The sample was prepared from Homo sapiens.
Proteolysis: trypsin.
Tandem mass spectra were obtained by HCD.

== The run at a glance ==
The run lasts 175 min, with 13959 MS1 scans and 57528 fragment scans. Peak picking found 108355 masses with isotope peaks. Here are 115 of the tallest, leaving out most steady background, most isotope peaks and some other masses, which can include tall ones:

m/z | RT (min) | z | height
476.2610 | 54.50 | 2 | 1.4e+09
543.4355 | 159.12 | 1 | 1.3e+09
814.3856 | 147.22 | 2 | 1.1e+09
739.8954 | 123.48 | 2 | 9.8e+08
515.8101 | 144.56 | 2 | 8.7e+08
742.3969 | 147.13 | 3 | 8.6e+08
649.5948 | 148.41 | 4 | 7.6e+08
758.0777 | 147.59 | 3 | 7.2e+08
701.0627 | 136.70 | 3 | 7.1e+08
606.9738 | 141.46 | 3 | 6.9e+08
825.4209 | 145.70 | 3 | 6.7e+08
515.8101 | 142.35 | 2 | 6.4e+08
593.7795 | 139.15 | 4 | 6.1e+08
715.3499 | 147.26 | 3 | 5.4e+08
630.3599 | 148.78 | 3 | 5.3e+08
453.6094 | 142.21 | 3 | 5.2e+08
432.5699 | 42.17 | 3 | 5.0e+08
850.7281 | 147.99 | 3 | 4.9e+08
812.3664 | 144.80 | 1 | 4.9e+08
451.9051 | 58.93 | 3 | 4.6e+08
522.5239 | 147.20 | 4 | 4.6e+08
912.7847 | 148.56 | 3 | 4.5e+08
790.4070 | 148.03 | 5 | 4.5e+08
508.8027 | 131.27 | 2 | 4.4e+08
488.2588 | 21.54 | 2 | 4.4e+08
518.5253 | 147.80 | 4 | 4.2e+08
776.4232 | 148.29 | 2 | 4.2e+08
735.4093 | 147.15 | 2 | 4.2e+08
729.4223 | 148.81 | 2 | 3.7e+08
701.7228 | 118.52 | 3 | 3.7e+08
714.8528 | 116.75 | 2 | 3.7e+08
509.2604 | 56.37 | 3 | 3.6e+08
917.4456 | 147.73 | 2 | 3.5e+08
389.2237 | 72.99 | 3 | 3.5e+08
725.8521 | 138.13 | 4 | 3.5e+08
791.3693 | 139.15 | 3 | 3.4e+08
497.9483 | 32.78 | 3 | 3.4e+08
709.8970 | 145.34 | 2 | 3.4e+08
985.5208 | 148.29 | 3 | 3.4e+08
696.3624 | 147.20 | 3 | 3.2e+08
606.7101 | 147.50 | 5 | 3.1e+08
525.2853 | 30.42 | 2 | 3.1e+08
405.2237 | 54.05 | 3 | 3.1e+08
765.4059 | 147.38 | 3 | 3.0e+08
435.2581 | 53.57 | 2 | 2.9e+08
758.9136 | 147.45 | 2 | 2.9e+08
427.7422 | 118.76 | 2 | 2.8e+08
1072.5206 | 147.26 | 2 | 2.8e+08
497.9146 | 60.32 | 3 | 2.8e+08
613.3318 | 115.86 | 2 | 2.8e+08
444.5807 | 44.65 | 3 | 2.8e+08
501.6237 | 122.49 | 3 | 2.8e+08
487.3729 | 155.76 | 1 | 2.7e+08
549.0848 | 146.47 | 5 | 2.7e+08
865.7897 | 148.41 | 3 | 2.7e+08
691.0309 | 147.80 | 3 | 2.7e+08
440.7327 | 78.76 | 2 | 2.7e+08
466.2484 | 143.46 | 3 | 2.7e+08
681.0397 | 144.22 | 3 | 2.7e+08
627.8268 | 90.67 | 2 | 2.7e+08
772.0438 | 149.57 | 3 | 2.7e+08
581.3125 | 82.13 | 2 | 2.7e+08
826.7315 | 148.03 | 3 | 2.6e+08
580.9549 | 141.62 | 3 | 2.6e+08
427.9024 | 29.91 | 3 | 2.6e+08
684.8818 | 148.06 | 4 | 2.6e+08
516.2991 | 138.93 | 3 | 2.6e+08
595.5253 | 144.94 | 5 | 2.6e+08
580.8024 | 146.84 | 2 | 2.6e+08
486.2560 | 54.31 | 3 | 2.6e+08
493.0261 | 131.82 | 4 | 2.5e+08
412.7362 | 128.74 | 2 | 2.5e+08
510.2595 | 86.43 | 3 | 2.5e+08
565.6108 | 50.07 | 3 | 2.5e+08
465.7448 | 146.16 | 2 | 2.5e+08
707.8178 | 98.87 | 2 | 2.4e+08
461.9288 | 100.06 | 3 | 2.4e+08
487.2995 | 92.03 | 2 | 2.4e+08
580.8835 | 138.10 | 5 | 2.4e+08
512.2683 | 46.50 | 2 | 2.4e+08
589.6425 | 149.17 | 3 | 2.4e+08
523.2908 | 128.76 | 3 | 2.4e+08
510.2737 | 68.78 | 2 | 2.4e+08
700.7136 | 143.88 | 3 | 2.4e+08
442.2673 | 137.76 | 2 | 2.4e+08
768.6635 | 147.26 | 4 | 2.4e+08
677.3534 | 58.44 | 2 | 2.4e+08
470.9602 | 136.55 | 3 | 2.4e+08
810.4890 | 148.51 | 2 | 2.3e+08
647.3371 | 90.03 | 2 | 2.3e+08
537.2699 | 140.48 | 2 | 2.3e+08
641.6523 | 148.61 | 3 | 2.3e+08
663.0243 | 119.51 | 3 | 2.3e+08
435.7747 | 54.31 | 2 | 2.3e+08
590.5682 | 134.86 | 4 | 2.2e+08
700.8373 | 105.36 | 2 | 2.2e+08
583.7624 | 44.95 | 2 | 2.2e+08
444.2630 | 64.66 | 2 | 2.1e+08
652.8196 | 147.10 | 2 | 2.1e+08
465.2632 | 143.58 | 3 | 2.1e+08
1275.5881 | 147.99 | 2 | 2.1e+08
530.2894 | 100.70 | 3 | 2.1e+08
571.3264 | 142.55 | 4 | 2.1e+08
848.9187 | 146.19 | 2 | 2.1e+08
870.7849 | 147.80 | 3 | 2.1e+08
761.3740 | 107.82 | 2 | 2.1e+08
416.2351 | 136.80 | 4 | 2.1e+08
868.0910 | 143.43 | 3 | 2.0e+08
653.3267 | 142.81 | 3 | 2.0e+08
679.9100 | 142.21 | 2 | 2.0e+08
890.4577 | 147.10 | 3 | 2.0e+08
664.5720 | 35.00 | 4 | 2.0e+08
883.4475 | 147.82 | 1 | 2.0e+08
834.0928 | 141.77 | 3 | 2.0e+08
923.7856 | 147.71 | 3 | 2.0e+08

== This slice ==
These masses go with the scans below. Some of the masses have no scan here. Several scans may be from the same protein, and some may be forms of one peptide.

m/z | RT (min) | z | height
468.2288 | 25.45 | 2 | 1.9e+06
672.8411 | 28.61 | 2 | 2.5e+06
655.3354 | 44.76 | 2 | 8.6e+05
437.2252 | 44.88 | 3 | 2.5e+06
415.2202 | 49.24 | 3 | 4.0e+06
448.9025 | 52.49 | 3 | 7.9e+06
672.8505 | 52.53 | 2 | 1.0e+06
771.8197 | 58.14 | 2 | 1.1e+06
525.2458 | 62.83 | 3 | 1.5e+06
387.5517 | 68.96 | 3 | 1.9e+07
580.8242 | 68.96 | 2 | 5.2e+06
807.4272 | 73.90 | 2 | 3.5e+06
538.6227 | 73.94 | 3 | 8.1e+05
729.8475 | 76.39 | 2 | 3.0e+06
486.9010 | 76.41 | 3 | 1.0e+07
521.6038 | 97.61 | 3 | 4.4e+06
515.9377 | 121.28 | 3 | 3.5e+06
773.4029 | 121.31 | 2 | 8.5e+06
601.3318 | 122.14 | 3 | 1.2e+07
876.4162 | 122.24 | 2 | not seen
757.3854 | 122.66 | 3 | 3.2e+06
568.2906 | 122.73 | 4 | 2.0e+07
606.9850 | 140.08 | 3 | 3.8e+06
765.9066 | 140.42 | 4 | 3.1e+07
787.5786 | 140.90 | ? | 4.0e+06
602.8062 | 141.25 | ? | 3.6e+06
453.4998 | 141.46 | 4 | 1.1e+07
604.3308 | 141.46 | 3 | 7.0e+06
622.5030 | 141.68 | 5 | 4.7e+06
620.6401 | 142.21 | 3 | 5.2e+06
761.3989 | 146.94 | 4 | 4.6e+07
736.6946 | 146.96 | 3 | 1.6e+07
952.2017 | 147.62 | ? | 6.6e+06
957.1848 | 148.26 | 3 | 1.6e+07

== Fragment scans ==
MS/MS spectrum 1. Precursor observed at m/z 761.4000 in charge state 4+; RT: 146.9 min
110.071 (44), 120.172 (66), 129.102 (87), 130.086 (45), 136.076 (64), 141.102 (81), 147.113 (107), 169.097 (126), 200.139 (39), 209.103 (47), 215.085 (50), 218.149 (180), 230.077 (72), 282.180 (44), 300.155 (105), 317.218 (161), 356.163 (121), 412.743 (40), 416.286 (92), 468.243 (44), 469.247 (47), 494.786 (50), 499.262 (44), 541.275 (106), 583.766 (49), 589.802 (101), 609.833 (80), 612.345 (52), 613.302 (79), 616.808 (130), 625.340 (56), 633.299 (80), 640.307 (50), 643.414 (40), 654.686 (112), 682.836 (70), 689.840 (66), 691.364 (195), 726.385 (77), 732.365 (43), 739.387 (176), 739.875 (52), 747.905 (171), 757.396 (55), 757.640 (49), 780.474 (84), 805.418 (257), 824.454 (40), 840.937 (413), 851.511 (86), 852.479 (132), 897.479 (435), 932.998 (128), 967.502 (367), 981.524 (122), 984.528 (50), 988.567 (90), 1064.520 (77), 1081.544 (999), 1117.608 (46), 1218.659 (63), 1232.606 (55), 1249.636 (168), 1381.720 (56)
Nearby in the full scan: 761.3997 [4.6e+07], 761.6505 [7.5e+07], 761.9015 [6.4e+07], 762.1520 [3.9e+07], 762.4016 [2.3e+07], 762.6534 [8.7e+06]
Sequences that fit:
1. C[Pyro-carbamidomethyl]VILRNIDNPALADIYTEHAHQVVVAK: 70%
2. another sequence or form: 30%
Protein: WD repeat-containing protein 1 (WDR1, O75083), if the peptide is right
Fragment assignments: 110.071 H immonium, 129.102 y1-H2O, 130.086 y1-NH3, 136.076 Y immonium, 141.102 PA-CO internal, 147.113 y1, 169.097 PA internal, 200.139 y2-H2O, 209.103 HA internal, 215.085 a2, 218.149 y2, 230.077 DN internal, 282.180 PAL internal, 300.155 LAD internal, 317.218 y3, 356.163 b3, 416.286 y4, 468.243 PALAD internal, 469.247 b4, 494.786 y9++, 499.262 RNID internal, 541.275 b9++, 589.802 b10++, 609.833 y11++, 616.808 b11-NH3++, 643.414 y6, 654.686 y18+++, 691.364 y12++, 739.387 b6, 747.905 y13++, 780.474 y7, 805.418 y14++, 840.937 y15++, 851.511 y8, 852.479 b7, 897.479 y16++, 932.998 y17++, 967.502 b8, 981.524 y18++, 988.567 y9, 1064.520 b9-NH3, 1081.544 b9, 1117.608 y10, 1218.659 y11, 1232.606 b11-NH3, 1249.636 b11, 1381.720 y12

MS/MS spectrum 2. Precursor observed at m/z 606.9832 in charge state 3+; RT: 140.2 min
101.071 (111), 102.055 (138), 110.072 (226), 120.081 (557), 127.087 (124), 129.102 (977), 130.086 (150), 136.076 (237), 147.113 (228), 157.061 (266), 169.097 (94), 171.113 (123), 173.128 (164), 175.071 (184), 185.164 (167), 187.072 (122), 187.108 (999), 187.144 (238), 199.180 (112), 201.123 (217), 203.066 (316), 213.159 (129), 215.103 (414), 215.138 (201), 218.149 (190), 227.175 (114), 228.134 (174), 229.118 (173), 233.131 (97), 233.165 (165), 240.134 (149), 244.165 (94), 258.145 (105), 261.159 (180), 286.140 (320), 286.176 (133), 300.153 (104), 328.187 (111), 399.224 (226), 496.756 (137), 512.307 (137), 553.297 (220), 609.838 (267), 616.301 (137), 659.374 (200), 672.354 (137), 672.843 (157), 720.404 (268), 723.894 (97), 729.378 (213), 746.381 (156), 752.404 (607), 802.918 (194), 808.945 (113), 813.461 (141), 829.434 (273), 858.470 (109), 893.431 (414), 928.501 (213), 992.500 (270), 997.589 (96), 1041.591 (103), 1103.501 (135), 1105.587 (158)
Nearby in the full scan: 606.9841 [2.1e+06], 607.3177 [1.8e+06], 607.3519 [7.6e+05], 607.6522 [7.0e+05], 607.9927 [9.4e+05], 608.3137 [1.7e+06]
Sequences that fit:
1. SDIGEVILVGGM[Oxidation]TRMPK: 70%
2. SDIGEVILVGGMTRM[Oxidation]PK: 30%
The peaks do not settle the modification site.
Protein: Stress-70 protein, mitochondrial (HSPA9, P38646)
Fragment assignments (best match): 102.055 E immonium, 129.102 y1-H2O, 130.086 y1-NH3, 147.113 y1, 175.071 a2, 203.066 b2, 244.165 y2, 286.140 DIG internal, 300.153 IGE internal, 399.224 IGEV internal, 496.756 y9++, 553.297 y10++, 609.838 y11++, 659.374 y12++, 720.404 y14-CH4SO++, 723.894 y13++, 752.404 y14++, 808.945 y15++, 829.434 y8-CH4SO, 893.431 y8, 928.501 y9-CH4SO, 992.500 y9, 1041.591 y10-CH4SO, 1105.587 y10

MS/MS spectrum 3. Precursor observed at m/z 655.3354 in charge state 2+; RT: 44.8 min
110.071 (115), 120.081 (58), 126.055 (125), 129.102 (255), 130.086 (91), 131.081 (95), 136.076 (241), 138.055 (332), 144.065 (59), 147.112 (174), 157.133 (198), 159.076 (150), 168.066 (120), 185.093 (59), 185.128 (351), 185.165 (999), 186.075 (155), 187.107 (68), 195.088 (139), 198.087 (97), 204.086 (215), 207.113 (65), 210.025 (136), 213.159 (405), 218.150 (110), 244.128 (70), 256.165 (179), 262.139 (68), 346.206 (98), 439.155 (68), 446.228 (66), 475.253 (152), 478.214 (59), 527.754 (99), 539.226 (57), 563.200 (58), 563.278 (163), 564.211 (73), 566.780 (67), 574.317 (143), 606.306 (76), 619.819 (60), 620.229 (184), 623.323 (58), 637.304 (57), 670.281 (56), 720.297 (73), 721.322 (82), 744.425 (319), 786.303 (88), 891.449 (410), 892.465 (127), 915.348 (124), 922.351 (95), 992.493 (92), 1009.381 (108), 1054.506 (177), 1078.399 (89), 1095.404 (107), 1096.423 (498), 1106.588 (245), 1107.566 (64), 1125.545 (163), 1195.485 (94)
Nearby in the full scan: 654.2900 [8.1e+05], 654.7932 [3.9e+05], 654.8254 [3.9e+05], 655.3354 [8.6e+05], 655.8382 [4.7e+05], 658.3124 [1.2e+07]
Sequences that fit:
1. ALAYGLDKSEDK: 99%
Protein: Stress-70 protein, mitochondrial (HSPA9, P38646)
Fragment assignments: 129.102 y1-H2O, 130.086 y1-NH3, 136.076 Y immonium, 147.112 y1, 157.133 a2, 185.128 b2, 244.128 y2-H2O, 256.165 b3, 262.139 y2, 446.228 y8++, 478.214 y4, 527.754 y9++, 563.278 y10++, 606.306 y5, 619.819 y11++, 721.322 y6, 891.449 y8, 1054.506 y9, 1125.545 y10

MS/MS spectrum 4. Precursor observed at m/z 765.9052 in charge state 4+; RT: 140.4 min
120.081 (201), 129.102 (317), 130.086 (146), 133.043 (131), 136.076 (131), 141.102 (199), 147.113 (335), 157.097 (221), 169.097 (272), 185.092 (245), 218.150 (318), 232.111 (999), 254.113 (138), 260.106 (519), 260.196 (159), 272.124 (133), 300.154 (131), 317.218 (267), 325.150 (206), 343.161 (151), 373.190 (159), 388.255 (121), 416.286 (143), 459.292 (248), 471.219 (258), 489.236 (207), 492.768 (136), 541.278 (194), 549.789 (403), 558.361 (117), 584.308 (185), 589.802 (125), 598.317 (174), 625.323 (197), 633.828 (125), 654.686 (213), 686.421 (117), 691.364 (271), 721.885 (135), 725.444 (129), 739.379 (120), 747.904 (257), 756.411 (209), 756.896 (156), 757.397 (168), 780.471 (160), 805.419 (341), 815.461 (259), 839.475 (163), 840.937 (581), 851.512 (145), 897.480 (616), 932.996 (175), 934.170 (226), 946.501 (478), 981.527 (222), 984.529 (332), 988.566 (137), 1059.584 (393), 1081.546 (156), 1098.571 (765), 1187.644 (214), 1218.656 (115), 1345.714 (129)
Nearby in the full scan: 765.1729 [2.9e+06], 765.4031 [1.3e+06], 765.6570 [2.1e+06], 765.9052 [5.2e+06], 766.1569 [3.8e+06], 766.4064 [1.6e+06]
Sequences that fit:
1. C[Carbamidomethyl]VILRNIDNPALADIYTEHAHQVVVAK via the M+1 peak: 99%
Protein: WD repeat-containing protein 1 (WDR1, O75083)
Fragment assignments: 129.102 y1-H2O, 130.086 y1-NH3, 133.043 a1, 136.076 Y immonium, 141.102 PA-CO internal, 147.113 y1, 169.097 PA internal, 218.150 y2, 232.111 a2, 260.106 b2, 300.154 LAD internal, 317.218 y3, 343.161 NID internal, 373.190 b3, 416.286 y4, 492.768 b8++, 541.278 b9-NH3++, 549.789 b9++, 589.802 b10-NH3++, 598.317 b10++, 625.323 b11-NH3++, 633.828 b11++, 654.686 y18+++, 691.364 y12++, 747.904 y13++, 756.411 b6, 780.471 y7, 805.419 y14++, 840.937 y15++, 851.512 y8, 897.480 y16++, 932.996 y17++, 934.170 y25+++, 981.527 y18++, 984.529 b8, 988.566 y9, 1081.546 b9-NH3, 1098.571 b9, 1218.656 y11

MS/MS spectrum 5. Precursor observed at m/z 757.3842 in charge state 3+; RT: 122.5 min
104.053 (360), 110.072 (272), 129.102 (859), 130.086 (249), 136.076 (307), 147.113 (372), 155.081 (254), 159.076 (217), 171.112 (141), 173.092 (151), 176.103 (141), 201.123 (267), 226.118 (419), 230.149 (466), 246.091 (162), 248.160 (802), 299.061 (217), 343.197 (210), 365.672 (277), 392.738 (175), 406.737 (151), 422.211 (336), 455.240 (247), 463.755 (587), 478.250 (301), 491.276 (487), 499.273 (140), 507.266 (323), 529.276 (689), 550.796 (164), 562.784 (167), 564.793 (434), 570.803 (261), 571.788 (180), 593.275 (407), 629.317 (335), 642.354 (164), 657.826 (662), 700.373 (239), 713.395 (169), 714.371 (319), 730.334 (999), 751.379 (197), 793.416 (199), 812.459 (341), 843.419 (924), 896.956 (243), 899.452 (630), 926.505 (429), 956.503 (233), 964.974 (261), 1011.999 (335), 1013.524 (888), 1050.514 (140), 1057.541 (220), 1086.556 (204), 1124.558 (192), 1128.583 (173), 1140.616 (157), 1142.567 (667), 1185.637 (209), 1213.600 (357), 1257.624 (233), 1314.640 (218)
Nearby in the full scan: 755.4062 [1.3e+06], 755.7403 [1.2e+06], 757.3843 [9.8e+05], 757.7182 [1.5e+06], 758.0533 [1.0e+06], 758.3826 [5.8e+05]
Sequences that fit:
1. KERVEAVNMAEGIIHDTETK: 99%
Protein: Stress-70 protein, mitochondrial (HSPA9, P38646)
Fragment assignments: 104.053 M immonium, 110.072 H immonium, 129.102 y1-H2O, 130.086 y1-NH3, 147.113 y1, 171.112 AV internal, 230.149 a2, 246.091 NM internal, 248.160 y2, 365.672 y6++, 406.737 b7++, 422.211 y7++, 455.240 b8-NH3++, 463.755 b8++, 478.250 y4, 507.266 y9++, 529.276 b9++, 562.784 y10-H2O++, 564.793 b10++, 571.788 y10++, 593.275 y5, 629.317 b11++, 642.354 b5, 657.826 b12++, 713.395 b6, 714.371 b13++, 730.334 y6, 751.379 parent-H2O+++, 812.459 b7, 843.419 y7, 896.956 b16++, 926.505 b8, 956.503 y8, 1011.999 b18++, 1013.524 y9, 1057.541 b9, 1124.558 y10-H2O, 1128.583 b10, 1142.567 y10, 1213.600 y11, 1257.624 b11, 1314.640 b12

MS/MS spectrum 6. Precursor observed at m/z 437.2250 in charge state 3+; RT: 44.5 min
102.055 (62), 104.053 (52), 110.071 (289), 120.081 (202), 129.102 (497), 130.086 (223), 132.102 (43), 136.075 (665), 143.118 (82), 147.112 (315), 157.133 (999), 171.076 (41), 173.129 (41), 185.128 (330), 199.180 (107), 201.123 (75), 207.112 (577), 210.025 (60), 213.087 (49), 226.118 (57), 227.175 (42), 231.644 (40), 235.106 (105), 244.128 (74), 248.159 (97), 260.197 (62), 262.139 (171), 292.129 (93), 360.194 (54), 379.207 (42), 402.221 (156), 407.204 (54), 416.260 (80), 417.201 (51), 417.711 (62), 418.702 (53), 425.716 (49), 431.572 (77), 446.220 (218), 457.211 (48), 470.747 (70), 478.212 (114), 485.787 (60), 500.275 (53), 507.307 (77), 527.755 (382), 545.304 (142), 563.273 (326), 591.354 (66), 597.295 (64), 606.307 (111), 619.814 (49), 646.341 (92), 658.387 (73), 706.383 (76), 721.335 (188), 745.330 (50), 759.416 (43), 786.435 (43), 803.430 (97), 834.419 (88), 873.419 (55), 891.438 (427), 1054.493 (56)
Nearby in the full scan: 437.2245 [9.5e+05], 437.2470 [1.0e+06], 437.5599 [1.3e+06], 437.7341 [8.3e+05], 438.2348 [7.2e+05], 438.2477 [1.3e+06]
The same neutral mass as scan 3, in a different charge state and at about the same time. Recurring here: scan 3's y5, y6, y8, y8++, y9, y9++, y10++ and y11++.
Sequences that fit:
1. ALAYGLDKSEDK: 99%
Protein: Stress-70 protein, mitochondrial (HSPA9, P38646)
Fragment assignments: 102.055 E immonium, 129.102 y1-H2O, 130.086 y1-NH3, 136.075 Y immonium, 147.112 y1, 157.133 a2, 185.128 b2, 207.112 AY-CO internal, 235.106 AY internal, 244.128 y2-H2O, 262.139 y2, 292.129 AYG internal, 417.711 y7++, 446.220 y8++, 478.212 y4, 527.755 y9++, 563.273 y10++, 606.307 y5, 619.814 y11++, 721.335 y6, 834.419 y7, 891.438 y8, 1054.493 y9

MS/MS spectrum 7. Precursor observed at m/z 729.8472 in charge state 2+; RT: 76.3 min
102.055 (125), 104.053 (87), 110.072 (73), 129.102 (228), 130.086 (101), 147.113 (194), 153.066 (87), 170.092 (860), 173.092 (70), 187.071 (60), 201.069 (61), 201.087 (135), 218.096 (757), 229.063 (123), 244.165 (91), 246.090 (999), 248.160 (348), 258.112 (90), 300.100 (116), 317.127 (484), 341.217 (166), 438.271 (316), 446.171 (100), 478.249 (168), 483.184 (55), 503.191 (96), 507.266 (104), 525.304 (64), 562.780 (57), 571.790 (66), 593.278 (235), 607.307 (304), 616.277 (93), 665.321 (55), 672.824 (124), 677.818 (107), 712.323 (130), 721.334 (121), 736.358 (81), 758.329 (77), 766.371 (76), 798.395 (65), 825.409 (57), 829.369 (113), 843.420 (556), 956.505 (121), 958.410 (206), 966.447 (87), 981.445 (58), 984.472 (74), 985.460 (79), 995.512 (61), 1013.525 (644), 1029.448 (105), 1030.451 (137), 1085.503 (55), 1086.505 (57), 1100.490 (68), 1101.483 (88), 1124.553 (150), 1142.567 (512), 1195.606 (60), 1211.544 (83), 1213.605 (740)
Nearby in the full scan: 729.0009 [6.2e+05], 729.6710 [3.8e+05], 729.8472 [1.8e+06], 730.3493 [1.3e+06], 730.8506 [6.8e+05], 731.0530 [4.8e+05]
Compared with scan 5, the neutral mass is about 811.45 Da lighter. The peaks in common include scan 5's y5, y7, y8, y9, y9++, y10, y10++ and y11. Moved by the same mass: that scan's b9 to 246.090 (b2 here), b10 to 317.127 (b3 here), b11 to 446.171 (b4 here), b12 to 503.191 (b5 here).
Sequences that fit:
1. NMAEGIIHDTETK: 99%
Protein: Stress-70 protein, mitochondrial (HSPA9, P38646)
Fragment assignments: 102.055 E immonium, 104.053 M immonium, 110.072 H immonium, 129.102 y1-H2O, 130.086 y1-NH3, 147.113 y1, 173.092 AE-CO internal, 187.071 EG internal, 201.087 AE internal, 218.096 a2, 229.063 b2-NH3, 246.090 b2, 248.160 y2, 300.100 b3-NH3, 317.127 b3, 446.171 b4, 478.249 y4, 483.184 HDTE internal, 503.191 b5, 507.266 y9++, 562.780 y10-H2O++, 571.790 y10++, 593.278 y5, 607.307 y11++, 616.277 b6, 672.824 y12++, 721.334 parent-NH3++, 825.409 y7-H2O, 843.420 y7, 956.505 y8, 981.445 b9, 995.512 y9-H2O, 1013.525 y9, 1124.553 y10-H2O, 1142.567 y10, 1211.544 b11, 1213.605 y11

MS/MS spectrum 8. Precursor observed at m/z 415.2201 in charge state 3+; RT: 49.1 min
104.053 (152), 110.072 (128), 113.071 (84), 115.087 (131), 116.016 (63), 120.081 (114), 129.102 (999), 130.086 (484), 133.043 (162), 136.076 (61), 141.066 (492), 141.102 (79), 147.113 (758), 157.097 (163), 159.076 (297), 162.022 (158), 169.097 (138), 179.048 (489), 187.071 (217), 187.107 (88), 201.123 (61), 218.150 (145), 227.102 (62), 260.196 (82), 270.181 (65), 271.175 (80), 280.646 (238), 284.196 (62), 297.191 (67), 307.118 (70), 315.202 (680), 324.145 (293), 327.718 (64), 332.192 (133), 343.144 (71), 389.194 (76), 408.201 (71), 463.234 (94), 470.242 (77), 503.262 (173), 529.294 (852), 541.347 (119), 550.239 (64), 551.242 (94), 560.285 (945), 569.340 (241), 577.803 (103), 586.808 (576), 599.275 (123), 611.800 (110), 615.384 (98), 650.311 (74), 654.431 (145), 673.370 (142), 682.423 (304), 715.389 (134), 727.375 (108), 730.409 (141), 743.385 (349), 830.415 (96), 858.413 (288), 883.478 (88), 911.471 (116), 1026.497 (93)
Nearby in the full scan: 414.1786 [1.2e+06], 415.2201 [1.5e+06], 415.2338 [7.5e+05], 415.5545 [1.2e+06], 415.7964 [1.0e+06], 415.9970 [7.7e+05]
Sequences that fit:
1. ADGERLVGMPAK: 99%
Protein: Stress-70 protein, mitochondrial (HSPA9, P38646)
Fragment assignments: 104.053 M immonium, 129.102 y1-H2O, 130.086 y1-NH3, 147.113 y1, 159.076 a2, 187.071 b2, 201.123 y2-NH3, 218.150 y2, 270.181 LVG internal, 297.191 y3-H2O, 315.202 y3, 503.262 y5, 529.294 y10++, 577.803 y11-H2O++, 586.808 y11++, 1026.497 b10

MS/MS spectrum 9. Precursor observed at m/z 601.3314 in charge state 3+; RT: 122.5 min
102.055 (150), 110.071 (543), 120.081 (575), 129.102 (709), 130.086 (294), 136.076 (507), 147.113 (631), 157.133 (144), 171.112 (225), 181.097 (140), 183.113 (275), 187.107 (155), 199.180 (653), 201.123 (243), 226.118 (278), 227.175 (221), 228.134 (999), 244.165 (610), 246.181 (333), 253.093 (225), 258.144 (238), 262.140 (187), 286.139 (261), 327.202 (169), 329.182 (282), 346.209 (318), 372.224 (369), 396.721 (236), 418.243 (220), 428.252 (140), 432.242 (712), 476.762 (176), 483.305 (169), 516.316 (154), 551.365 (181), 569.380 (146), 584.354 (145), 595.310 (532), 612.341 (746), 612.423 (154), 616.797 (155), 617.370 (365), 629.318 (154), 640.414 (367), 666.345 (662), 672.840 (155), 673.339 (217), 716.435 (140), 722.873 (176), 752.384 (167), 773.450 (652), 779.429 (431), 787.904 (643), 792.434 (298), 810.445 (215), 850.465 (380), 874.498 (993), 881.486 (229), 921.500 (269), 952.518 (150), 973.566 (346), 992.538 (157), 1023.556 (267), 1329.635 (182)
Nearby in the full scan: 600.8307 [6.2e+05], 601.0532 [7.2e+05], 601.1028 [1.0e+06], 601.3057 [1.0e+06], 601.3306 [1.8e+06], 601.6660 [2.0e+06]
Sequences that fit:
1. RVINEPTAAALAYGLDK: 99%
Protein: Stress-70 protein, mitochondrial (HSPA9, P38646)
Fragment assignments: 102.055 E immonium, 120.081 b2-NH3++, 129.102 y1-H2O, 130.086 y1-NH3, 136.076 Y immonium, 147.113 y1, 262.140 y2, 286.139 GLD internal, 327.202 VIN internal, 396.721 b7-H2O++, 432.242 y4, 476.762 b9++, 483.305 b4, 584.354 a5, 595.310 y5, 612.341 b5, 666.345 y6, 779.429 y7, 792.434 b7-H2O, 810.445 b7, 850.465 y8, 881.486 b8, 921.500 y9, 952.518 b9, 992.538 y10, 1023.556 b10

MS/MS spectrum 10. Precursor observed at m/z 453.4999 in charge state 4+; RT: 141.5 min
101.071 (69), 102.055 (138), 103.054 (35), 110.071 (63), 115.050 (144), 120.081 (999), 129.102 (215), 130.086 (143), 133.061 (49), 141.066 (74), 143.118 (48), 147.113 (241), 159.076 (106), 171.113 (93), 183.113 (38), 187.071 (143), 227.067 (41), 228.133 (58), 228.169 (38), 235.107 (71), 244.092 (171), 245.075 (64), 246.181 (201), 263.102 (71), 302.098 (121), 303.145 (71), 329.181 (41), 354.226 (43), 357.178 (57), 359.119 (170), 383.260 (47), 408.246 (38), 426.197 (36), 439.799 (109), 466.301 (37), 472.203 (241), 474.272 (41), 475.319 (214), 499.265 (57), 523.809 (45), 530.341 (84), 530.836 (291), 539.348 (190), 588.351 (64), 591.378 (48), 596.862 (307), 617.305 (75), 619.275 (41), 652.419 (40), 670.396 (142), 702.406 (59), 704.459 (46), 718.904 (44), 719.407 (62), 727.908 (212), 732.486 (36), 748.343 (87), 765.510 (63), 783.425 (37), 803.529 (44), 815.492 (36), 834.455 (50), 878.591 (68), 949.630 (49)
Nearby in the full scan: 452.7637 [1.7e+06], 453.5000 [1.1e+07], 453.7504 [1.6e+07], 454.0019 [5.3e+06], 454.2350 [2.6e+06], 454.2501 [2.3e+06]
Sequences that fit:
1. LGGEDFDQALLRHIVK: 99%
Protein: Stress-70 protein, mitochondrial (HSPA9, P38646)
Fragment assignments: 101.071 Q immonium, 102.055 E immonium, 110.071 H immonium, 115.050 GG internal, 120.081 F immonium, 129.102 y1-H2O, 130.086 y1-NH3, 143.118 a2, 147.113 y1, 159.076 GE-CO internal, 171.113 b2, 187.071 GE internal, 227.067 ED-H2O internal, 228.133 b3, 228.169 y2-H2O, 235.107 DF-CO internal, 244.092 DQ internal, 245.075 ED internal, 246.181 y2, 263.102 DF internal, 302.098 GED internal, 329.181 a4, 357.178 b4, 359.119 GGED internal, 383.260 y6++, 439.799 y7++, 472.203 b5, 475.319 y8++, 530.836 y9-NH3++, 539.348 y9++, 588.351 y10-NH3++, 596.862 y10++, 619.275 b6, 652.419 y5, 670.396 y11++, 718.904 y12-H2O++, 719.407 y12-H2O++ iso1, 727.908 y12++, 765.510 y6, 783.425 y13-H2O++, 878.591 y7, 949.630 y8

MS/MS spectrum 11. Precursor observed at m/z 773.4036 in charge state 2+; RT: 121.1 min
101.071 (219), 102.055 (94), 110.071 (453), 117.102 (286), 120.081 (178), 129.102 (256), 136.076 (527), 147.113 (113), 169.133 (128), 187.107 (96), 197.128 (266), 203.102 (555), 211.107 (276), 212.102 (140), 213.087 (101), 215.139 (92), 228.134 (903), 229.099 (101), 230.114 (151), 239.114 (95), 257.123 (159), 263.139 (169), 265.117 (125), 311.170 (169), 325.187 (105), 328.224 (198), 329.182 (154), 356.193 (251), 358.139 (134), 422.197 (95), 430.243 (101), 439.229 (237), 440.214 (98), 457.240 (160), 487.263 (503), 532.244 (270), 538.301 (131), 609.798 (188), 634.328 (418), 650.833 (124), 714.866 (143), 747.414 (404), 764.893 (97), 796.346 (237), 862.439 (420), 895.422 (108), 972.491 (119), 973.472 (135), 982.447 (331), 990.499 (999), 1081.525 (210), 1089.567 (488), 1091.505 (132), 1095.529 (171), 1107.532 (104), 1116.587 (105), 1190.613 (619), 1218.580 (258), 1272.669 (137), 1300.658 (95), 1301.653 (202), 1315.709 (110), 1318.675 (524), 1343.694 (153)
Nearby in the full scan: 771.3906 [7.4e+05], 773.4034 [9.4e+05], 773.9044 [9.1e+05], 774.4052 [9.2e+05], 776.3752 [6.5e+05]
Sequences that fit:
1. VQQTVQDLFGRAPS: 99%
Protein: Stress-70 protein, mitochondrial (HSPA9, P38646)
Fragment assignments: 101.071 Q immonium, 120.081 F immonium, 203.102 y2, 211.107 b2-NH3, 212.102 QT-H2O internal, 228.134 b2, 230.114 QT internal, 257.123 QQ internal, 311.170 QTV-H2O internal, 329.182 QTV internal, 356.193 b3, 430.243 y4, 439.229 b4-H2O, 440.214 b4-NH3, 457.240 b4, 487.263 y5, 538.301 b5-H2O, 634.328 y6, 650.833 y12-H2O++, 714.866 y13-H2O++, 747.414 y7, 764.893 parent-NH3++, 862.439 y8, 972.491 y9-H2O, 973.472 y9-NH3, 990.499 y9, 1089.567 y10, 1190.613 y11, 1272.669 b11, 1300.658 y12-H2O, 1301.653 y12-NH3, 1315.709 a12, 1318.675 y12, 1343.694 b12

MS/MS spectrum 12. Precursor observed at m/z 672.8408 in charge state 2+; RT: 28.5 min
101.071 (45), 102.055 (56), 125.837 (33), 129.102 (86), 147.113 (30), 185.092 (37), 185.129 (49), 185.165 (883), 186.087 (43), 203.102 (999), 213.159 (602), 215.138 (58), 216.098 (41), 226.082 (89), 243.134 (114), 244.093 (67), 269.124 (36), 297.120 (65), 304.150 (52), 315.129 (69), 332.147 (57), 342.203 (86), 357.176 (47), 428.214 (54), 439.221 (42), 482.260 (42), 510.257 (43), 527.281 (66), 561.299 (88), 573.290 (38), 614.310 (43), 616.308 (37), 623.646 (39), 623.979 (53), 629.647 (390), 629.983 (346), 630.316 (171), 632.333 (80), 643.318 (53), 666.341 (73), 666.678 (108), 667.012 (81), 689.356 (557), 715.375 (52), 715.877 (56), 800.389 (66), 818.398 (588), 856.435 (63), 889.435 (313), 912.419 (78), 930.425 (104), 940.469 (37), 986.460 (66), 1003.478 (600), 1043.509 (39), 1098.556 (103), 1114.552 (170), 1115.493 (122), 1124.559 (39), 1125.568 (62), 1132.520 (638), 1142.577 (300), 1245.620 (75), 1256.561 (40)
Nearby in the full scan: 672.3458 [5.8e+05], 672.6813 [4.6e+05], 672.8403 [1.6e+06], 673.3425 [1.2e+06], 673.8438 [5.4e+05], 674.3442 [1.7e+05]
Sequences that fit:
1. VLENAEGARTTPS: 99%
Protein: Stress-70 protein, mitochondrial (HSPA9, P38646)
Fragment assignments: 102.055 E immonium, 185.092 y2-H2O, 185.165 a2, 186.087 NA internal, 203.102 y2, 213.159 b2, 215.138 LE-CO internal, 216.098 EN-CO internal, 226.082 EN-H2O internal, 243.134 LE internal, 244.093 EN internal, 297.120 ENA-H2O internal, 304.150 y3, 315.129 ENA internal, 342.203 b3, 357.176 LEN internal, 428.214 LENA internal, 439.221 b4-NH3, 510.257 b5-NH3, 527.281 b5, 561.299 y5, 632.333 y6, 689.356 y7, 800.389 y8-H2O, 818.398 y8, 889.435 y9, 986.460 y10-NH3, 1003.478 y10, 1115.493 y11-NH3, 1124.559 b11-H2O, 1132.520 y11, 1142.577 b11

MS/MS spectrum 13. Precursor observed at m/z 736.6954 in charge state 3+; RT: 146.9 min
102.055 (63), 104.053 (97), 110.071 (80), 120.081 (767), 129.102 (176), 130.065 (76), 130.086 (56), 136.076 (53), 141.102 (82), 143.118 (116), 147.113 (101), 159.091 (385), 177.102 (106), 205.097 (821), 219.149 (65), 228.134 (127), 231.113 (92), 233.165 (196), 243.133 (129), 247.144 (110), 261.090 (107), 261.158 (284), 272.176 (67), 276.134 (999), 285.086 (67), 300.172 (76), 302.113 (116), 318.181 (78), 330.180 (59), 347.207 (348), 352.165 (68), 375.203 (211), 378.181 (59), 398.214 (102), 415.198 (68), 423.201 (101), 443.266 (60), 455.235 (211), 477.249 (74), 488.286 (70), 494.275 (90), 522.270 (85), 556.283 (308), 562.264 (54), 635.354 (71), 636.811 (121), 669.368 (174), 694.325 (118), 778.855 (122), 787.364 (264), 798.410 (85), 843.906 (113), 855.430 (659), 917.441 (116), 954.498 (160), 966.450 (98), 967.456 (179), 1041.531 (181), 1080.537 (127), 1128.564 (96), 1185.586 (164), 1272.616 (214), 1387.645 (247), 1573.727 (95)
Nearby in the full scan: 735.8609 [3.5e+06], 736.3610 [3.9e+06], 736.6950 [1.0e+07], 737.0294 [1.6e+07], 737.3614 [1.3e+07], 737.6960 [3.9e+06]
Sequences that fit:
1. FGAVFLWDSGSSVGEITGHNK: 99%
Protein: WD repeat-containing protein 1 (WDR1, O75083)
Fragment assignments: 102.055 E immonium, 110.071 H immonium, 120.081 F immonium, 129.102 y1-H2O, 130.086 y1-NH3, 147.113 y1, 159.091 W immonium, 177.102 a2, 205.097 b2, 219.149 VF-CO internal, 228.134 GAV internal, 243.133 EI internal, 247.144 VF internal, 261.158 y2, 272.176 LW-CO internal, 276.134 b3, 300.172 LW internal, 302.113 WD internal, 318.181 AVF internal, 347.207 a4, 375.203 b4, 398.214 y3, 415.198 LWD internal, 455.235 y4, 494.275 a5, 522.270 b5, 556.283 y5, 562.264 FLWD internal, 635.354 b6, 636.811 y13++, 669.368 y6, 694.325 y14++, 778.855 y15-NH3++, 787.364 y15++, 798.410 y7, 843.906 y16++, 855.430 y8, 917.441 y17++, 954.498 y9, 1041.531 y10, 1128.564 y11, 1185.586 y12, 1272.616 y13, 1387.645 y14, 1573.727 y15

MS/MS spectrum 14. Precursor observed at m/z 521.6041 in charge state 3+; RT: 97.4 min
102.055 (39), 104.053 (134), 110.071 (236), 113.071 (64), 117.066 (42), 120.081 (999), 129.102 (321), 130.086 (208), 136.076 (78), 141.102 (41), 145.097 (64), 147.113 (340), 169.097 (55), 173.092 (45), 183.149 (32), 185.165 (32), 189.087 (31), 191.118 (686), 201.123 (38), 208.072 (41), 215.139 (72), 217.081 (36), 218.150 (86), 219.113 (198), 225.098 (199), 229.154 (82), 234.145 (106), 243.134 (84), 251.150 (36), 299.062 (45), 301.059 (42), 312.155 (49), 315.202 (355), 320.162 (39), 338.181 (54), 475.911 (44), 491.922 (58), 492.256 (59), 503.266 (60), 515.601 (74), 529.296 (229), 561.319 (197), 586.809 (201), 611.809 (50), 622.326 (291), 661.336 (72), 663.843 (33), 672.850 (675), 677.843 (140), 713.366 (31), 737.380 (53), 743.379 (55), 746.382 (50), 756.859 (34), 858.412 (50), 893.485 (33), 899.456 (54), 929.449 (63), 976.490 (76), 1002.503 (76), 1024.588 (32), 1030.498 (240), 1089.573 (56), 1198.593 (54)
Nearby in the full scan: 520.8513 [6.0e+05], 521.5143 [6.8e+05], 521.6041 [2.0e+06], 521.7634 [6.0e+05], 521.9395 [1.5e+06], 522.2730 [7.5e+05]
Relative to scan 8, the neutral mass is about 319.15 Da heavier. Recurring here: that scan's y1, y2, y3, y5, y10++ and y11++.
Sequences that fit:
1. AFTADGERLVGMPAK: 99%
Protein: Stress-70 protein, mitochondrial (HSPA9, P38646)
Fragment assignments: 102.055 E immonium, 104.053 M immonium, 120.081 F immonium, 129.102 y1-H2O, 130.086 y1-NH3, 141.102 PA-CO internal, 145.097 TA-CO internal, 147.113 y1, 169.097 PA internal, 173.092 TA internal, 191.118 a2, 201.123 y2-NH3, 218.150 y2, 219.113 b2, 315.202 y3, 320.162 b3, 503.266 y5, 515.601 parent-H2O+++, 529.296 y10++, 586.809 y11++, 622.326 y12++, 663.843 y13-H2O++, 672.850 y13++, 737.380 y14-H2O++, 746.382 y14++

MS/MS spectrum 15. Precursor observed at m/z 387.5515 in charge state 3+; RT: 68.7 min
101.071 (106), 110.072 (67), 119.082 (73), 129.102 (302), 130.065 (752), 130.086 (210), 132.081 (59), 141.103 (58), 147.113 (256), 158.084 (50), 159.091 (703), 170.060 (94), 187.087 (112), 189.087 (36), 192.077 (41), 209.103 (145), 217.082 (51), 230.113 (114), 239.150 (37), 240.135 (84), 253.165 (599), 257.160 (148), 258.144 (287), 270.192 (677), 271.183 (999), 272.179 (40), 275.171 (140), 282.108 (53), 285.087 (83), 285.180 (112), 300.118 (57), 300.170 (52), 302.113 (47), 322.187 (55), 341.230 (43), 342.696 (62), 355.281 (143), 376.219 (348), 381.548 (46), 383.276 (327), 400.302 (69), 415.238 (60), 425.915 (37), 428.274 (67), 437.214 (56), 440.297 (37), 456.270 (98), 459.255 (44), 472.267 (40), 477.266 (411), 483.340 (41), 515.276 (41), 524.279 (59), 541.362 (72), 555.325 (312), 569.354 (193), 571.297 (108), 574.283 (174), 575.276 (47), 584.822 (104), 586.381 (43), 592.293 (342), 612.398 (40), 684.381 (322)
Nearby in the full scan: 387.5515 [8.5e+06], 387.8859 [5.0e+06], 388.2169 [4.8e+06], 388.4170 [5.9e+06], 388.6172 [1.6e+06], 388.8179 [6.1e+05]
Sequences that fit:
1. LRIWDTTQK: 99%
Protein: WD repeat-containing protein 1 (WDR1, O75083)
Fragment assignments: 101.071 Q immonium, 129.102 y1-H2O, 130.086 y1-NH3, 147.113 y1, 159.091 W immonium, 189.087 DT-CO internal, 217.082 DT internal, 230.113 TQ internal, 253.165 b2-NH3, 257.160 y2-H2O, 258.144 y2-NH3, 270.192 b2, 275.171 y2, 285.180 b4++, 300.170 IW internal, 302.113 WD internal, 342.696 b5++, 355.281 a3, 376.219 y3, 381.548 parent-H2O+++, 383.276 b3, 456.270 RIW internal, 459.255 y4-H2O, 477.266 y4, 515.276 y8-H2O++, 524.279 y8++, 541.362 a4, 569.354 b4, 571.297 RIWD internal, 574.283 y5-H2O, 592.293 y5, 684.381 b5

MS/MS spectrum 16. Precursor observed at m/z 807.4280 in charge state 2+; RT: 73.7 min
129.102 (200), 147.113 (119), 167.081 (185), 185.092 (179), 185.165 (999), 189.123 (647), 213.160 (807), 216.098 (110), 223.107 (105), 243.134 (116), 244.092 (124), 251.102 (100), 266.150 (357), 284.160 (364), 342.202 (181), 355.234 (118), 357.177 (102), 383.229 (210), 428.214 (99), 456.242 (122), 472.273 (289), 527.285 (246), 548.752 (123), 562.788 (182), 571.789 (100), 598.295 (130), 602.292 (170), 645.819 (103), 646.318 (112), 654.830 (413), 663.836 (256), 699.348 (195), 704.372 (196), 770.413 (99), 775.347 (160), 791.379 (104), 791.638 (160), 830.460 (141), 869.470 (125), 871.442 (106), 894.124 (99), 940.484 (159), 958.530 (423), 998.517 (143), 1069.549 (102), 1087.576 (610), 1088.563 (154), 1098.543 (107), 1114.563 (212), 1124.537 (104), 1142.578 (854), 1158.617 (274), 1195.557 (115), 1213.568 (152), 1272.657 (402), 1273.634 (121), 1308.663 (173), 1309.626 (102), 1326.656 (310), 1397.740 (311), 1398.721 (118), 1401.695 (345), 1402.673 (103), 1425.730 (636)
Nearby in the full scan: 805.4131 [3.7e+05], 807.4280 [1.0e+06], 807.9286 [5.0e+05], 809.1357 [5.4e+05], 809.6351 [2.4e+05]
Against scan 12, the neutral mass is about 269.17 Da heavier. The peaks in common include that scan's b2, b3, b5 and b11. Shifted by that mass: scan 12's y2 to 472.273 (y5 here), y5 to 830.460 (y8 here), y7 to 958.530 (y10 here), y8 to 1087.576 (y11 here), y9 to 1158.617 (y12 here).
Sequences that fit:
1. VLENAEGARTTPSVVA: 99%
Protein: Stress-70 protein, mitochondrial (HSPA9, P38646)
Fragment assignments: 167.081 PS-H2O internal, 185.092 PS internal, 185.165 a2, 189.123 y2, 213.160 b2, 216.098 EN-CO internal, 243.134 LE internal, 244.092 EN internal, 266.150 PSV-H2O internal, 284.160 PSV internal, 342.202 b3, 357.177 LEN internal, 383.229 PSVV internal, 428.214 LENA internal, 456.242 b4, 472.273 y5, 527.285 b5, 562.788 b11-H2O++, 571.789 b11++, 654.830 b13-H2O++, 663.836 b13++, 704.372 b14-H2O++, 830.460 y8, 940.484 b9, 958.530 y10, 1069.549 y11-H2O, 1087.576 y11, 1142.578 b11, 1158.617 y12, 1272.657 y13, 1308.663 b13-H2O, 1309.626 b13-NH3, 1326.656 b13, 1397.740 a14, 1401.695 y14, 1425.730 b14

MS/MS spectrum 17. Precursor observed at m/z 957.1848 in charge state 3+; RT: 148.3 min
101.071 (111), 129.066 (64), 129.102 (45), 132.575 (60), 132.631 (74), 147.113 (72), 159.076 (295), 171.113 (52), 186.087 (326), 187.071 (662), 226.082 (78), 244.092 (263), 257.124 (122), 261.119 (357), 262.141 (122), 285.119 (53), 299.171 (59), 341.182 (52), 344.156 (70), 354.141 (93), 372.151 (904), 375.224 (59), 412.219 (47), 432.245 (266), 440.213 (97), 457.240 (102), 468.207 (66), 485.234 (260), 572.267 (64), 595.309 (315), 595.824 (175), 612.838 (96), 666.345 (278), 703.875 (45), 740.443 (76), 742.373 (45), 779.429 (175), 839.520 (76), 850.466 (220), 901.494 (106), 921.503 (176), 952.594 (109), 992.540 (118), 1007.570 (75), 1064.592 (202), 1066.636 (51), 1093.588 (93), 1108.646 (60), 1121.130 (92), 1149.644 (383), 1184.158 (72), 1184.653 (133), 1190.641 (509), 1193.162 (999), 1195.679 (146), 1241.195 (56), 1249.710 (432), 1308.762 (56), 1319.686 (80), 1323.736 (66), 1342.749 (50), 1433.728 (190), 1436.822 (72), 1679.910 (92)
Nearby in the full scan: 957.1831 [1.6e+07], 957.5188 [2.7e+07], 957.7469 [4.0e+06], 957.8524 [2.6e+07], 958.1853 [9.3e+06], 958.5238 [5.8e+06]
Against scan 9, this peptide measures about 1067.56 Da heavier. Recurring here: scan 9's y2, y4, y5, y6, y7, y8, y9 and y10. Moved by the same mass: that scan's b5 to 1679.910 (b16 here).
Sequences that fit:
1. DAGQISGLNVLRVINEPTAAALAYGLDK: 99%
Protein: Stress-70 protein, mitochondrial (HSPA9, P38646)
Fragment assignments: 101.071 Q immonium, 129.066 AG internal, 129.102 y1-H2O, 147.113 y1, 159.076 a2, 171.113 GL internal, 186.087 GQ internal, 187.071 b2, 226.082 b3-H2O, 244.092 b3, 257.124 AGQ internal, 262.141 y2, 299.171 GQI internal, 341.182 PTAA internal, 344.156 a4, 354.141 b4-H2O, 372.151 b4, 375.224 y3, 412.219 PTAAA internal, 432.245 y4, 457.240 a5, 468.207 b5-NH3, 485.234 b5, 572.267 b6, 595.309 y5, 595.824 y12++, 612.838 b12++, 666.345 y6, 742.373 b8, 779.429 y7, 850.466 y8, 901.494 y17++, 921.503 y9, 992.540 y10, 1007.570 y19++, 1064.592 y20++, 1093.588 y11, 1121.130 y21++, 1149.644 y22++, 1184.158 y23-H2O++, 1184.653 y23-NH3++, 1190.641 y12, 1193.162 y23++, 1241.195 y24-NH3++, 1249.710 y24++, 1319.686 y13, 1323.736 b13, 1433.728 y14, 1436.822 b14, 1679.910 b16

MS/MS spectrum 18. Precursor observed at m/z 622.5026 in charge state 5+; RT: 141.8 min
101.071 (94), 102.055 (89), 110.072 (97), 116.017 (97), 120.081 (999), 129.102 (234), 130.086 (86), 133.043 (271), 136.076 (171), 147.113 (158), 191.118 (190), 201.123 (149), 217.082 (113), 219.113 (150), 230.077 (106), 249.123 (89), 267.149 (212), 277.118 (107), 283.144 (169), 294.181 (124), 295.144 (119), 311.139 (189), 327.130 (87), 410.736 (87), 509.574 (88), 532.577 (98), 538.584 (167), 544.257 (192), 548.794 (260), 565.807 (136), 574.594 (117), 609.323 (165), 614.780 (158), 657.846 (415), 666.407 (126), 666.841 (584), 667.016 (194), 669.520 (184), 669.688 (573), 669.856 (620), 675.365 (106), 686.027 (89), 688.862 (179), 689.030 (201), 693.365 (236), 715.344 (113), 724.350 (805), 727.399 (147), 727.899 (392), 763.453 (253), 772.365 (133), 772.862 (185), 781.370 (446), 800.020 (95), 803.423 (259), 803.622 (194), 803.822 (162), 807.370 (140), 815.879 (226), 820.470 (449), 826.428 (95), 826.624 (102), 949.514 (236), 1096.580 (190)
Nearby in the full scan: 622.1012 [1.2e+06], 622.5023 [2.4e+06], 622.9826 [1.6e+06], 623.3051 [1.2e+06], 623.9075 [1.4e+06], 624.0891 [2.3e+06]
Sequences that fit:
1. QSRPYRLATGSDDNC[Carbamidomethyl]AAFFEGPPFKFK via the M+2 peak: 99%
Protein: WD repeat-containing protein 1 (WDR1, O75083)
Fragment assignments: 101.071 a1, 102.055 E immonium, 120.081 F immonium, 129.102 y1-H2O, 130.086 y1-NH3, 133.043 C(cam) immonium, 136.076 Y immonium, 147.113 y1, 191.118 AF-CO internal, 219.113 AF internal, 230.077 DN internal, 249.123 FE-CO internal, 267.149 FF-CO internal, 277.118 FE internal, 294.181 y2, 295.144 FF internal, 410.736 y7++, 548.794 y9++, 565.807 b10++, 574.594 b15+++, 609.323 b11++, 657.846 y11++, 666.841 b12++, 693.365 y12++, 715.344 b13-H2O++, 724.350 b13++, 763.453 y6, 772.365 b14-H2O++, 772.862 b14-NH3++, 781.370 b14++, 820.470 y7, 949.514 y8, 1096.580 y9

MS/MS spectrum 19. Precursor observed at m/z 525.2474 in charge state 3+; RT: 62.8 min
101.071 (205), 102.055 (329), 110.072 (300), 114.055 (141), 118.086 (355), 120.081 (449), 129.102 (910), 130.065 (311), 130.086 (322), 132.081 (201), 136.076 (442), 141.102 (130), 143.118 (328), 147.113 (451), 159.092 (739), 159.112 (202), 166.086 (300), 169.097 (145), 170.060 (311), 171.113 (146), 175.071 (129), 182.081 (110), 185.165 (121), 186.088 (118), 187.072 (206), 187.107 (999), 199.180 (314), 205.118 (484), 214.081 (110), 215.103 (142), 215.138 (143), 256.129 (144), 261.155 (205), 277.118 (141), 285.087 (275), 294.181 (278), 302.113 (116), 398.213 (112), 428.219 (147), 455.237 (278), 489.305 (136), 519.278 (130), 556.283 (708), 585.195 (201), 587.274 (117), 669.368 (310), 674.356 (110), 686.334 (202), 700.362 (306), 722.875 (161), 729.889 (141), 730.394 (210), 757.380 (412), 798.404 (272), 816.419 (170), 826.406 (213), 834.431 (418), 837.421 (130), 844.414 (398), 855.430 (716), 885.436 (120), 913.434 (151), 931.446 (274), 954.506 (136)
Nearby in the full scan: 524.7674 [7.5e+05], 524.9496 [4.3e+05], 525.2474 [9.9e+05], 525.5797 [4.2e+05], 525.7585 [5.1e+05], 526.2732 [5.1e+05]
Against scan 13, this peptide measures about 634.34 Da lighter. Recurring here: scan 13's y2, y3, y4, y5, y6, y7, y8 and y9.
Sequences that fit:
1. WDSGSSVGEITGHNK: 99%
Protein: WD repeat-containing protein 1 (WDR1, O75083)
Fragment assignments: 102.055 E immonium, 110.072 H immonium, 129.102 y1-H2O, 130.086 y1-NH3, 147.113 y1, 159.092 W immonium, 261.155 y2, 302.113 b2, 398.213 y3, 428.219 y8++, 455.237 y4, 556.283 y5, 669.368 y6, 798.404 y7, 837.421 y8-H2O, 855.430 y8, 954.506 y9

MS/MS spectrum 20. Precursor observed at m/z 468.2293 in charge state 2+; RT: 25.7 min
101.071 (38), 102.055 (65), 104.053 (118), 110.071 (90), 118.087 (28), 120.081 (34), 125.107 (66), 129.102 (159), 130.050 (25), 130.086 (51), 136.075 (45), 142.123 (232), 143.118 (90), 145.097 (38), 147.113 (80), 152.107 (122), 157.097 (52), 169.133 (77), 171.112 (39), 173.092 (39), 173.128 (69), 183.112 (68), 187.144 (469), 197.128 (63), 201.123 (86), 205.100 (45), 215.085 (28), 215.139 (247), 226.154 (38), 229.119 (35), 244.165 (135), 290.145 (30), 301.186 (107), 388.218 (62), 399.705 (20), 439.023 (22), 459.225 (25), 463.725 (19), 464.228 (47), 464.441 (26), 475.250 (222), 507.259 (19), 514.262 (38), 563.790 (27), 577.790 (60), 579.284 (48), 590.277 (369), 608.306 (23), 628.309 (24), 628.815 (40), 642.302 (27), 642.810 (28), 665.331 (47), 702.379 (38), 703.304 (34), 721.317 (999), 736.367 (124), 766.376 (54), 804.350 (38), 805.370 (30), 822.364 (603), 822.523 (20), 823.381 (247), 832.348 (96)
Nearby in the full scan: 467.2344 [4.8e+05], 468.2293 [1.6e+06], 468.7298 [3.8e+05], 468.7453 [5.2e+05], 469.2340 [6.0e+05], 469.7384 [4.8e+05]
Sequences that fit:
1. LTMDSSGPK: 99%
Protein: Stress-70 protein, mitochondrial (HSPA9, P38646)
Fragment assignments: 104.053 M immonium, 129.102 y1-H2O, 130.086 y1-NH3, 147.113 y1, 187.144 a2, 197.128 b2-H2O, 215.139 b2, 226.154 y2-H2O, 244.165 y2, 301.186 y3, 388.218 y4, 459.225 parent-H2O++, 475.250 y5, 590.277 y6, 703.304 y7-H2O, 721.317 y7, 804.350 y8-H2O, 822.364 y8

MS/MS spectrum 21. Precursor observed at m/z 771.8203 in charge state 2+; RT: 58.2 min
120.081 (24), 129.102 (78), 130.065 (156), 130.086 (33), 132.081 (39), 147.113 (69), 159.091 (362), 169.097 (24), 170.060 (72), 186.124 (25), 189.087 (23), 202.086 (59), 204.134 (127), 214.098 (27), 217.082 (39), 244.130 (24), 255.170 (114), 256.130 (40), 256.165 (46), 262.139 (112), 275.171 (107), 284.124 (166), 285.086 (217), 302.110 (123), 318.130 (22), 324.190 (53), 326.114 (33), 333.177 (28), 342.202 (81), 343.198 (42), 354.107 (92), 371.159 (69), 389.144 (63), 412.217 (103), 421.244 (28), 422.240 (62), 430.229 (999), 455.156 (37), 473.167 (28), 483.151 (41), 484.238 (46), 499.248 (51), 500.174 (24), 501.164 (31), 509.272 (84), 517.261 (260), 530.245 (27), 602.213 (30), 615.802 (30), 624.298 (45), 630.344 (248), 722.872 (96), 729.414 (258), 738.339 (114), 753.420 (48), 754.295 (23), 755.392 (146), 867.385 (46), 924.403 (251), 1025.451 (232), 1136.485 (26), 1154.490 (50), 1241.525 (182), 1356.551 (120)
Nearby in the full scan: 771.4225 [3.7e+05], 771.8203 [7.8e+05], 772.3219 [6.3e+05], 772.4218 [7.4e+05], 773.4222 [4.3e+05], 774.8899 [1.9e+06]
Sequences that fit:
1. WDSETGENDSFAGK: 99%
Protein: WD repeat-containing protein 1 (WDR1, O75083)
Fragment assignments: 120.081 F immonium, 129.102 y1-H2O, 130.086 y1-NH3, 147.113 y1, 159.091 W immonium, 186.124 y2-H2O, 204.134 y2, 275.171 y3, 302.110 b2, 318.130 SET internal, 389.144 b3, 422.240 y4, 500.174 b4-H2O, 509.272 y5, 624.298 y6, 738.339 y7, 867.385 y8, 924.403 y9, 1025.451 y10, 1136.485 y11-H2O, 1154.490 y11, 1241.525 y12, 1356.551 y13

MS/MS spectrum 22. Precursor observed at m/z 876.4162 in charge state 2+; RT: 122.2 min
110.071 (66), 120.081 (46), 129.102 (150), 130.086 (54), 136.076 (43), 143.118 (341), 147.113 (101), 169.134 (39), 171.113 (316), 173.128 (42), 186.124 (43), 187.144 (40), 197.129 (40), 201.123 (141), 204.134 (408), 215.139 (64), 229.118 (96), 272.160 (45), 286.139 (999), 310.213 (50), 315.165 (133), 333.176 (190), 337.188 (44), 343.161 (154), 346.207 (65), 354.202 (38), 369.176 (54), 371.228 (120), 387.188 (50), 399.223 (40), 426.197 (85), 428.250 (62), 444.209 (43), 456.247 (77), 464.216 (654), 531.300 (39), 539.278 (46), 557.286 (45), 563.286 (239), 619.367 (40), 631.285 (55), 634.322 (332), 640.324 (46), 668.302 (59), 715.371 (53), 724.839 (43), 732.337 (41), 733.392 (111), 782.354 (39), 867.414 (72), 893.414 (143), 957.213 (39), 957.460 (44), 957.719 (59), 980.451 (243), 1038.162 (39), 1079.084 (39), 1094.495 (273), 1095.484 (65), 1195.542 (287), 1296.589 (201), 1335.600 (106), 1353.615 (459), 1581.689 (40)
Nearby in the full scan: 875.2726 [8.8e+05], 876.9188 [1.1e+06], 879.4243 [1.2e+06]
Sequences that fit:
1. GIDLGTTNSC[Carbamidomethyl]VAVMEGK: 99%
Protein: Stress-70 protein, mitochondrial (HSPA9, P38646)
Fragment assignments: 129.102 y1-H2O, 130.086 y1-NH3, 143.118 a2, 147.113 y1, 171.113 b2, 186.124 y2-H2O, 201.123 ID-CO internal, 204.134 y2, 229.118 ID internal, 272.160 LGT internal, 286.139 b3, 315.165 y3-H2O, 333.176 y3, 371.228 a4, 387.188 DLGT internal, 399.223 b4, 428.250 a5, 456.247 b5, 464.216 y4, 539.278 b6-H2O, 557.286 b6, 563.286 y5, 634.322 y6, 640.324 b7-H2O, 668.302 y13-H2O++, 724.839 y14-H2O++, 733.392 y7, 782.354 y15-H2O++, 867.414 parent-H2O++, 893.414 y8, 980.451 y9, 1094.495 y10, 1195.542 y11, 1296.589 y12, 1335.600 y13-H2O, 1353.615 y13

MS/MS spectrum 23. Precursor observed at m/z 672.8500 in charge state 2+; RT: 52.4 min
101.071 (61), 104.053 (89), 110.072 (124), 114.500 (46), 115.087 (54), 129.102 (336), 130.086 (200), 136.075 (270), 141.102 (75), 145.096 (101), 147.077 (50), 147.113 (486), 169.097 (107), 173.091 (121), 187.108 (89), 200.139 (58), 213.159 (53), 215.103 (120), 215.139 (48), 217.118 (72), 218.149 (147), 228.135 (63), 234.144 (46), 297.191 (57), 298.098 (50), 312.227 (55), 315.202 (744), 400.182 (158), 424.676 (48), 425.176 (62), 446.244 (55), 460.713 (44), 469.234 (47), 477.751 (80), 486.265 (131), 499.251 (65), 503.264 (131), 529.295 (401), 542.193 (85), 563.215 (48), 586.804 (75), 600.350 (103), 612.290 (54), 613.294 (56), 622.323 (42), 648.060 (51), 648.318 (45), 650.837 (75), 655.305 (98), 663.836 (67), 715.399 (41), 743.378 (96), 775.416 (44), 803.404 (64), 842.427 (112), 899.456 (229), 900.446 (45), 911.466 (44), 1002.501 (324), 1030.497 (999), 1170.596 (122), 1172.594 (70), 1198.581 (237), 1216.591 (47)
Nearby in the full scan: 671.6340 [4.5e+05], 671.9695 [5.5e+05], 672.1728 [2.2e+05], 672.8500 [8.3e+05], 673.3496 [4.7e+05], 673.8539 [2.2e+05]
Compared with scan 8, this peptide measures about 101.05 Da heavier. Shared peaks include scan 8's y1, y2, y3, y5, y10++ and y11++.
Sequences that fit:
1. TADGERLVGMPAK: 99%
Protein: Stress-70 protein, mitochondrial (HSPA9, P38646)
Fragment assignments: 104.053 M immonium, 129.102 y1-H2O, 130.086 y1-NH3, 141.102 PA-CO internal, 145.096 a2, 147.113 y1, 169.097 PA internal, 173.091 b2, 200.139 y2-H2O, 213.159 LV internal, 218.149 y2, 297.191 y3-H2O, 315.202 y3, 446.244 y4, 503.264 y5, 529.295 y10++, 586.804 y11++, 622.323 y12++, 663.836 parent-H2O++, 743.378 b7, 842.427 b8, 899.456 b9, 1002.501 a10, 1030.497 b10, 1170.596 a12, 1172.594 y11, 1198.581 b12

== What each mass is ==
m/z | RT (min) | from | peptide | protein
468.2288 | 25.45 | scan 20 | LTMDSSGPK | HSPA9
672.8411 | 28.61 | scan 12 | VLENAEGARTTPS | HSPA9
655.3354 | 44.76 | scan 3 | ALAYGLDKSEDK | HSPA9
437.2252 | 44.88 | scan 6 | ALAYGLDKSEDK | HSPA9
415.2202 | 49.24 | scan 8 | ADGERLVGMPAK | HSPA9
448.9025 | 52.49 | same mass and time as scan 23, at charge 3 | TADGERLVGMPAK | HSPA9
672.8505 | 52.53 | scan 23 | TADGERLVGMPAK | HSPA9
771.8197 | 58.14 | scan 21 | WDSETGENDSFAGK | WDR1
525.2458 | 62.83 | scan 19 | WDSGSSVGEITGHNK | WDR1
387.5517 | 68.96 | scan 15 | LRIWDTTQK | WDR1
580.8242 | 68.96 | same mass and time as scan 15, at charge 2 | LRIWDTTQK | WDR1
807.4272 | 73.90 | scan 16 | VLENAEGARTTPSVVA | HSPA9
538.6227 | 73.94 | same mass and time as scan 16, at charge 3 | VLENAEGARTTPSVVA | HSPA9
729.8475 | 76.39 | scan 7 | NMAEGIIHDTETK | HSPA9
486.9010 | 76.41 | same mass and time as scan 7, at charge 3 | NMAEGIIHDTETK | HSPA9
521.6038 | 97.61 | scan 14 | AFTADGERLVGMPAK | HSPA9
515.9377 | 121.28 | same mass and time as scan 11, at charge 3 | VQQTVQDLFGRAPS | HSPA9
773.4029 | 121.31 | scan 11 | VQQTVQDLFGRAPS | HSPA9
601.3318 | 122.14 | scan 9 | RVINEPTAAALAYGLDK | HSPA9
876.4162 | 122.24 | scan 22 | GIDLGTTNSC[Carbamidomethyl]VAVMEGK | HSPA9
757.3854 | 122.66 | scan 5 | KERVEAVNMAEGIIHDTETK | HSPA9
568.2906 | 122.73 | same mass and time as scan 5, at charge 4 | KERVEAVNMAEGIIHDTETK | HSPA9
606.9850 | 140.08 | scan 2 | SDIGEVILVGGM[Oxidation]TRMPK (site uncertain) | HSPA9
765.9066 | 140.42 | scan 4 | C[Carbamidomethyl]VILRNIDNPALADIYTEHAHQVVVAK via the M+1 peak | WDR1
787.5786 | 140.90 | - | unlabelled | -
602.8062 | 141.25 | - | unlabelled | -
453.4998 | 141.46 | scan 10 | LGGEDFDQALLRHIVK | HSPA9
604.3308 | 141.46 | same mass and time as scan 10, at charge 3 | LGGEDFDQALLRHIVK | HSPA9
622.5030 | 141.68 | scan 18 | QSRPYRLATGSDDNC[Carbamidomethyl]AAFFEGPPFKFK via the M+2 peak | WDR1
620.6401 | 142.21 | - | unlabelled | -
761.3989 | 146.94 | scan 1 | C[Pyro-carbamidomethyl]VILRNIDNPALADIYTEHAHQVVVAK (uncertain) | WDR1, if the peptide is right
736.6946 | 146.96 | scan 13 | FGAVFLWDSGSSVGEITGHNK | WDR1
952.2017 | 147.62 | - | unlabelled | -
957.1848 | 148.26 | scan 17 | DAGQISGLNVLRVINEPTAAALAYGLDK | HSPA9

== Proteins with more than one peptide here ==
- Scans 2, 3, 5, 6, 7, 8, 9, 10, 11, 12, 14, 16, 17, 20, 22 and 23: 15 peptides of Stress-70 protein, mitochondrial (HSPA9, P38646). These scans cover residues 57-73, 77-106, 207-238, 273-288, 332-340, 378-408 and 576-595 of its 679 residues.
- Scans 4, 13, 15, 18, 19 and 21: 6 peptides of WD repeat-containing protein 1 (WDR1, O75083). These scans cover residues 39-65, 82-90, 127-147, 156-182 and 349-362 of its 606 residues. Scan 1 may belong here too.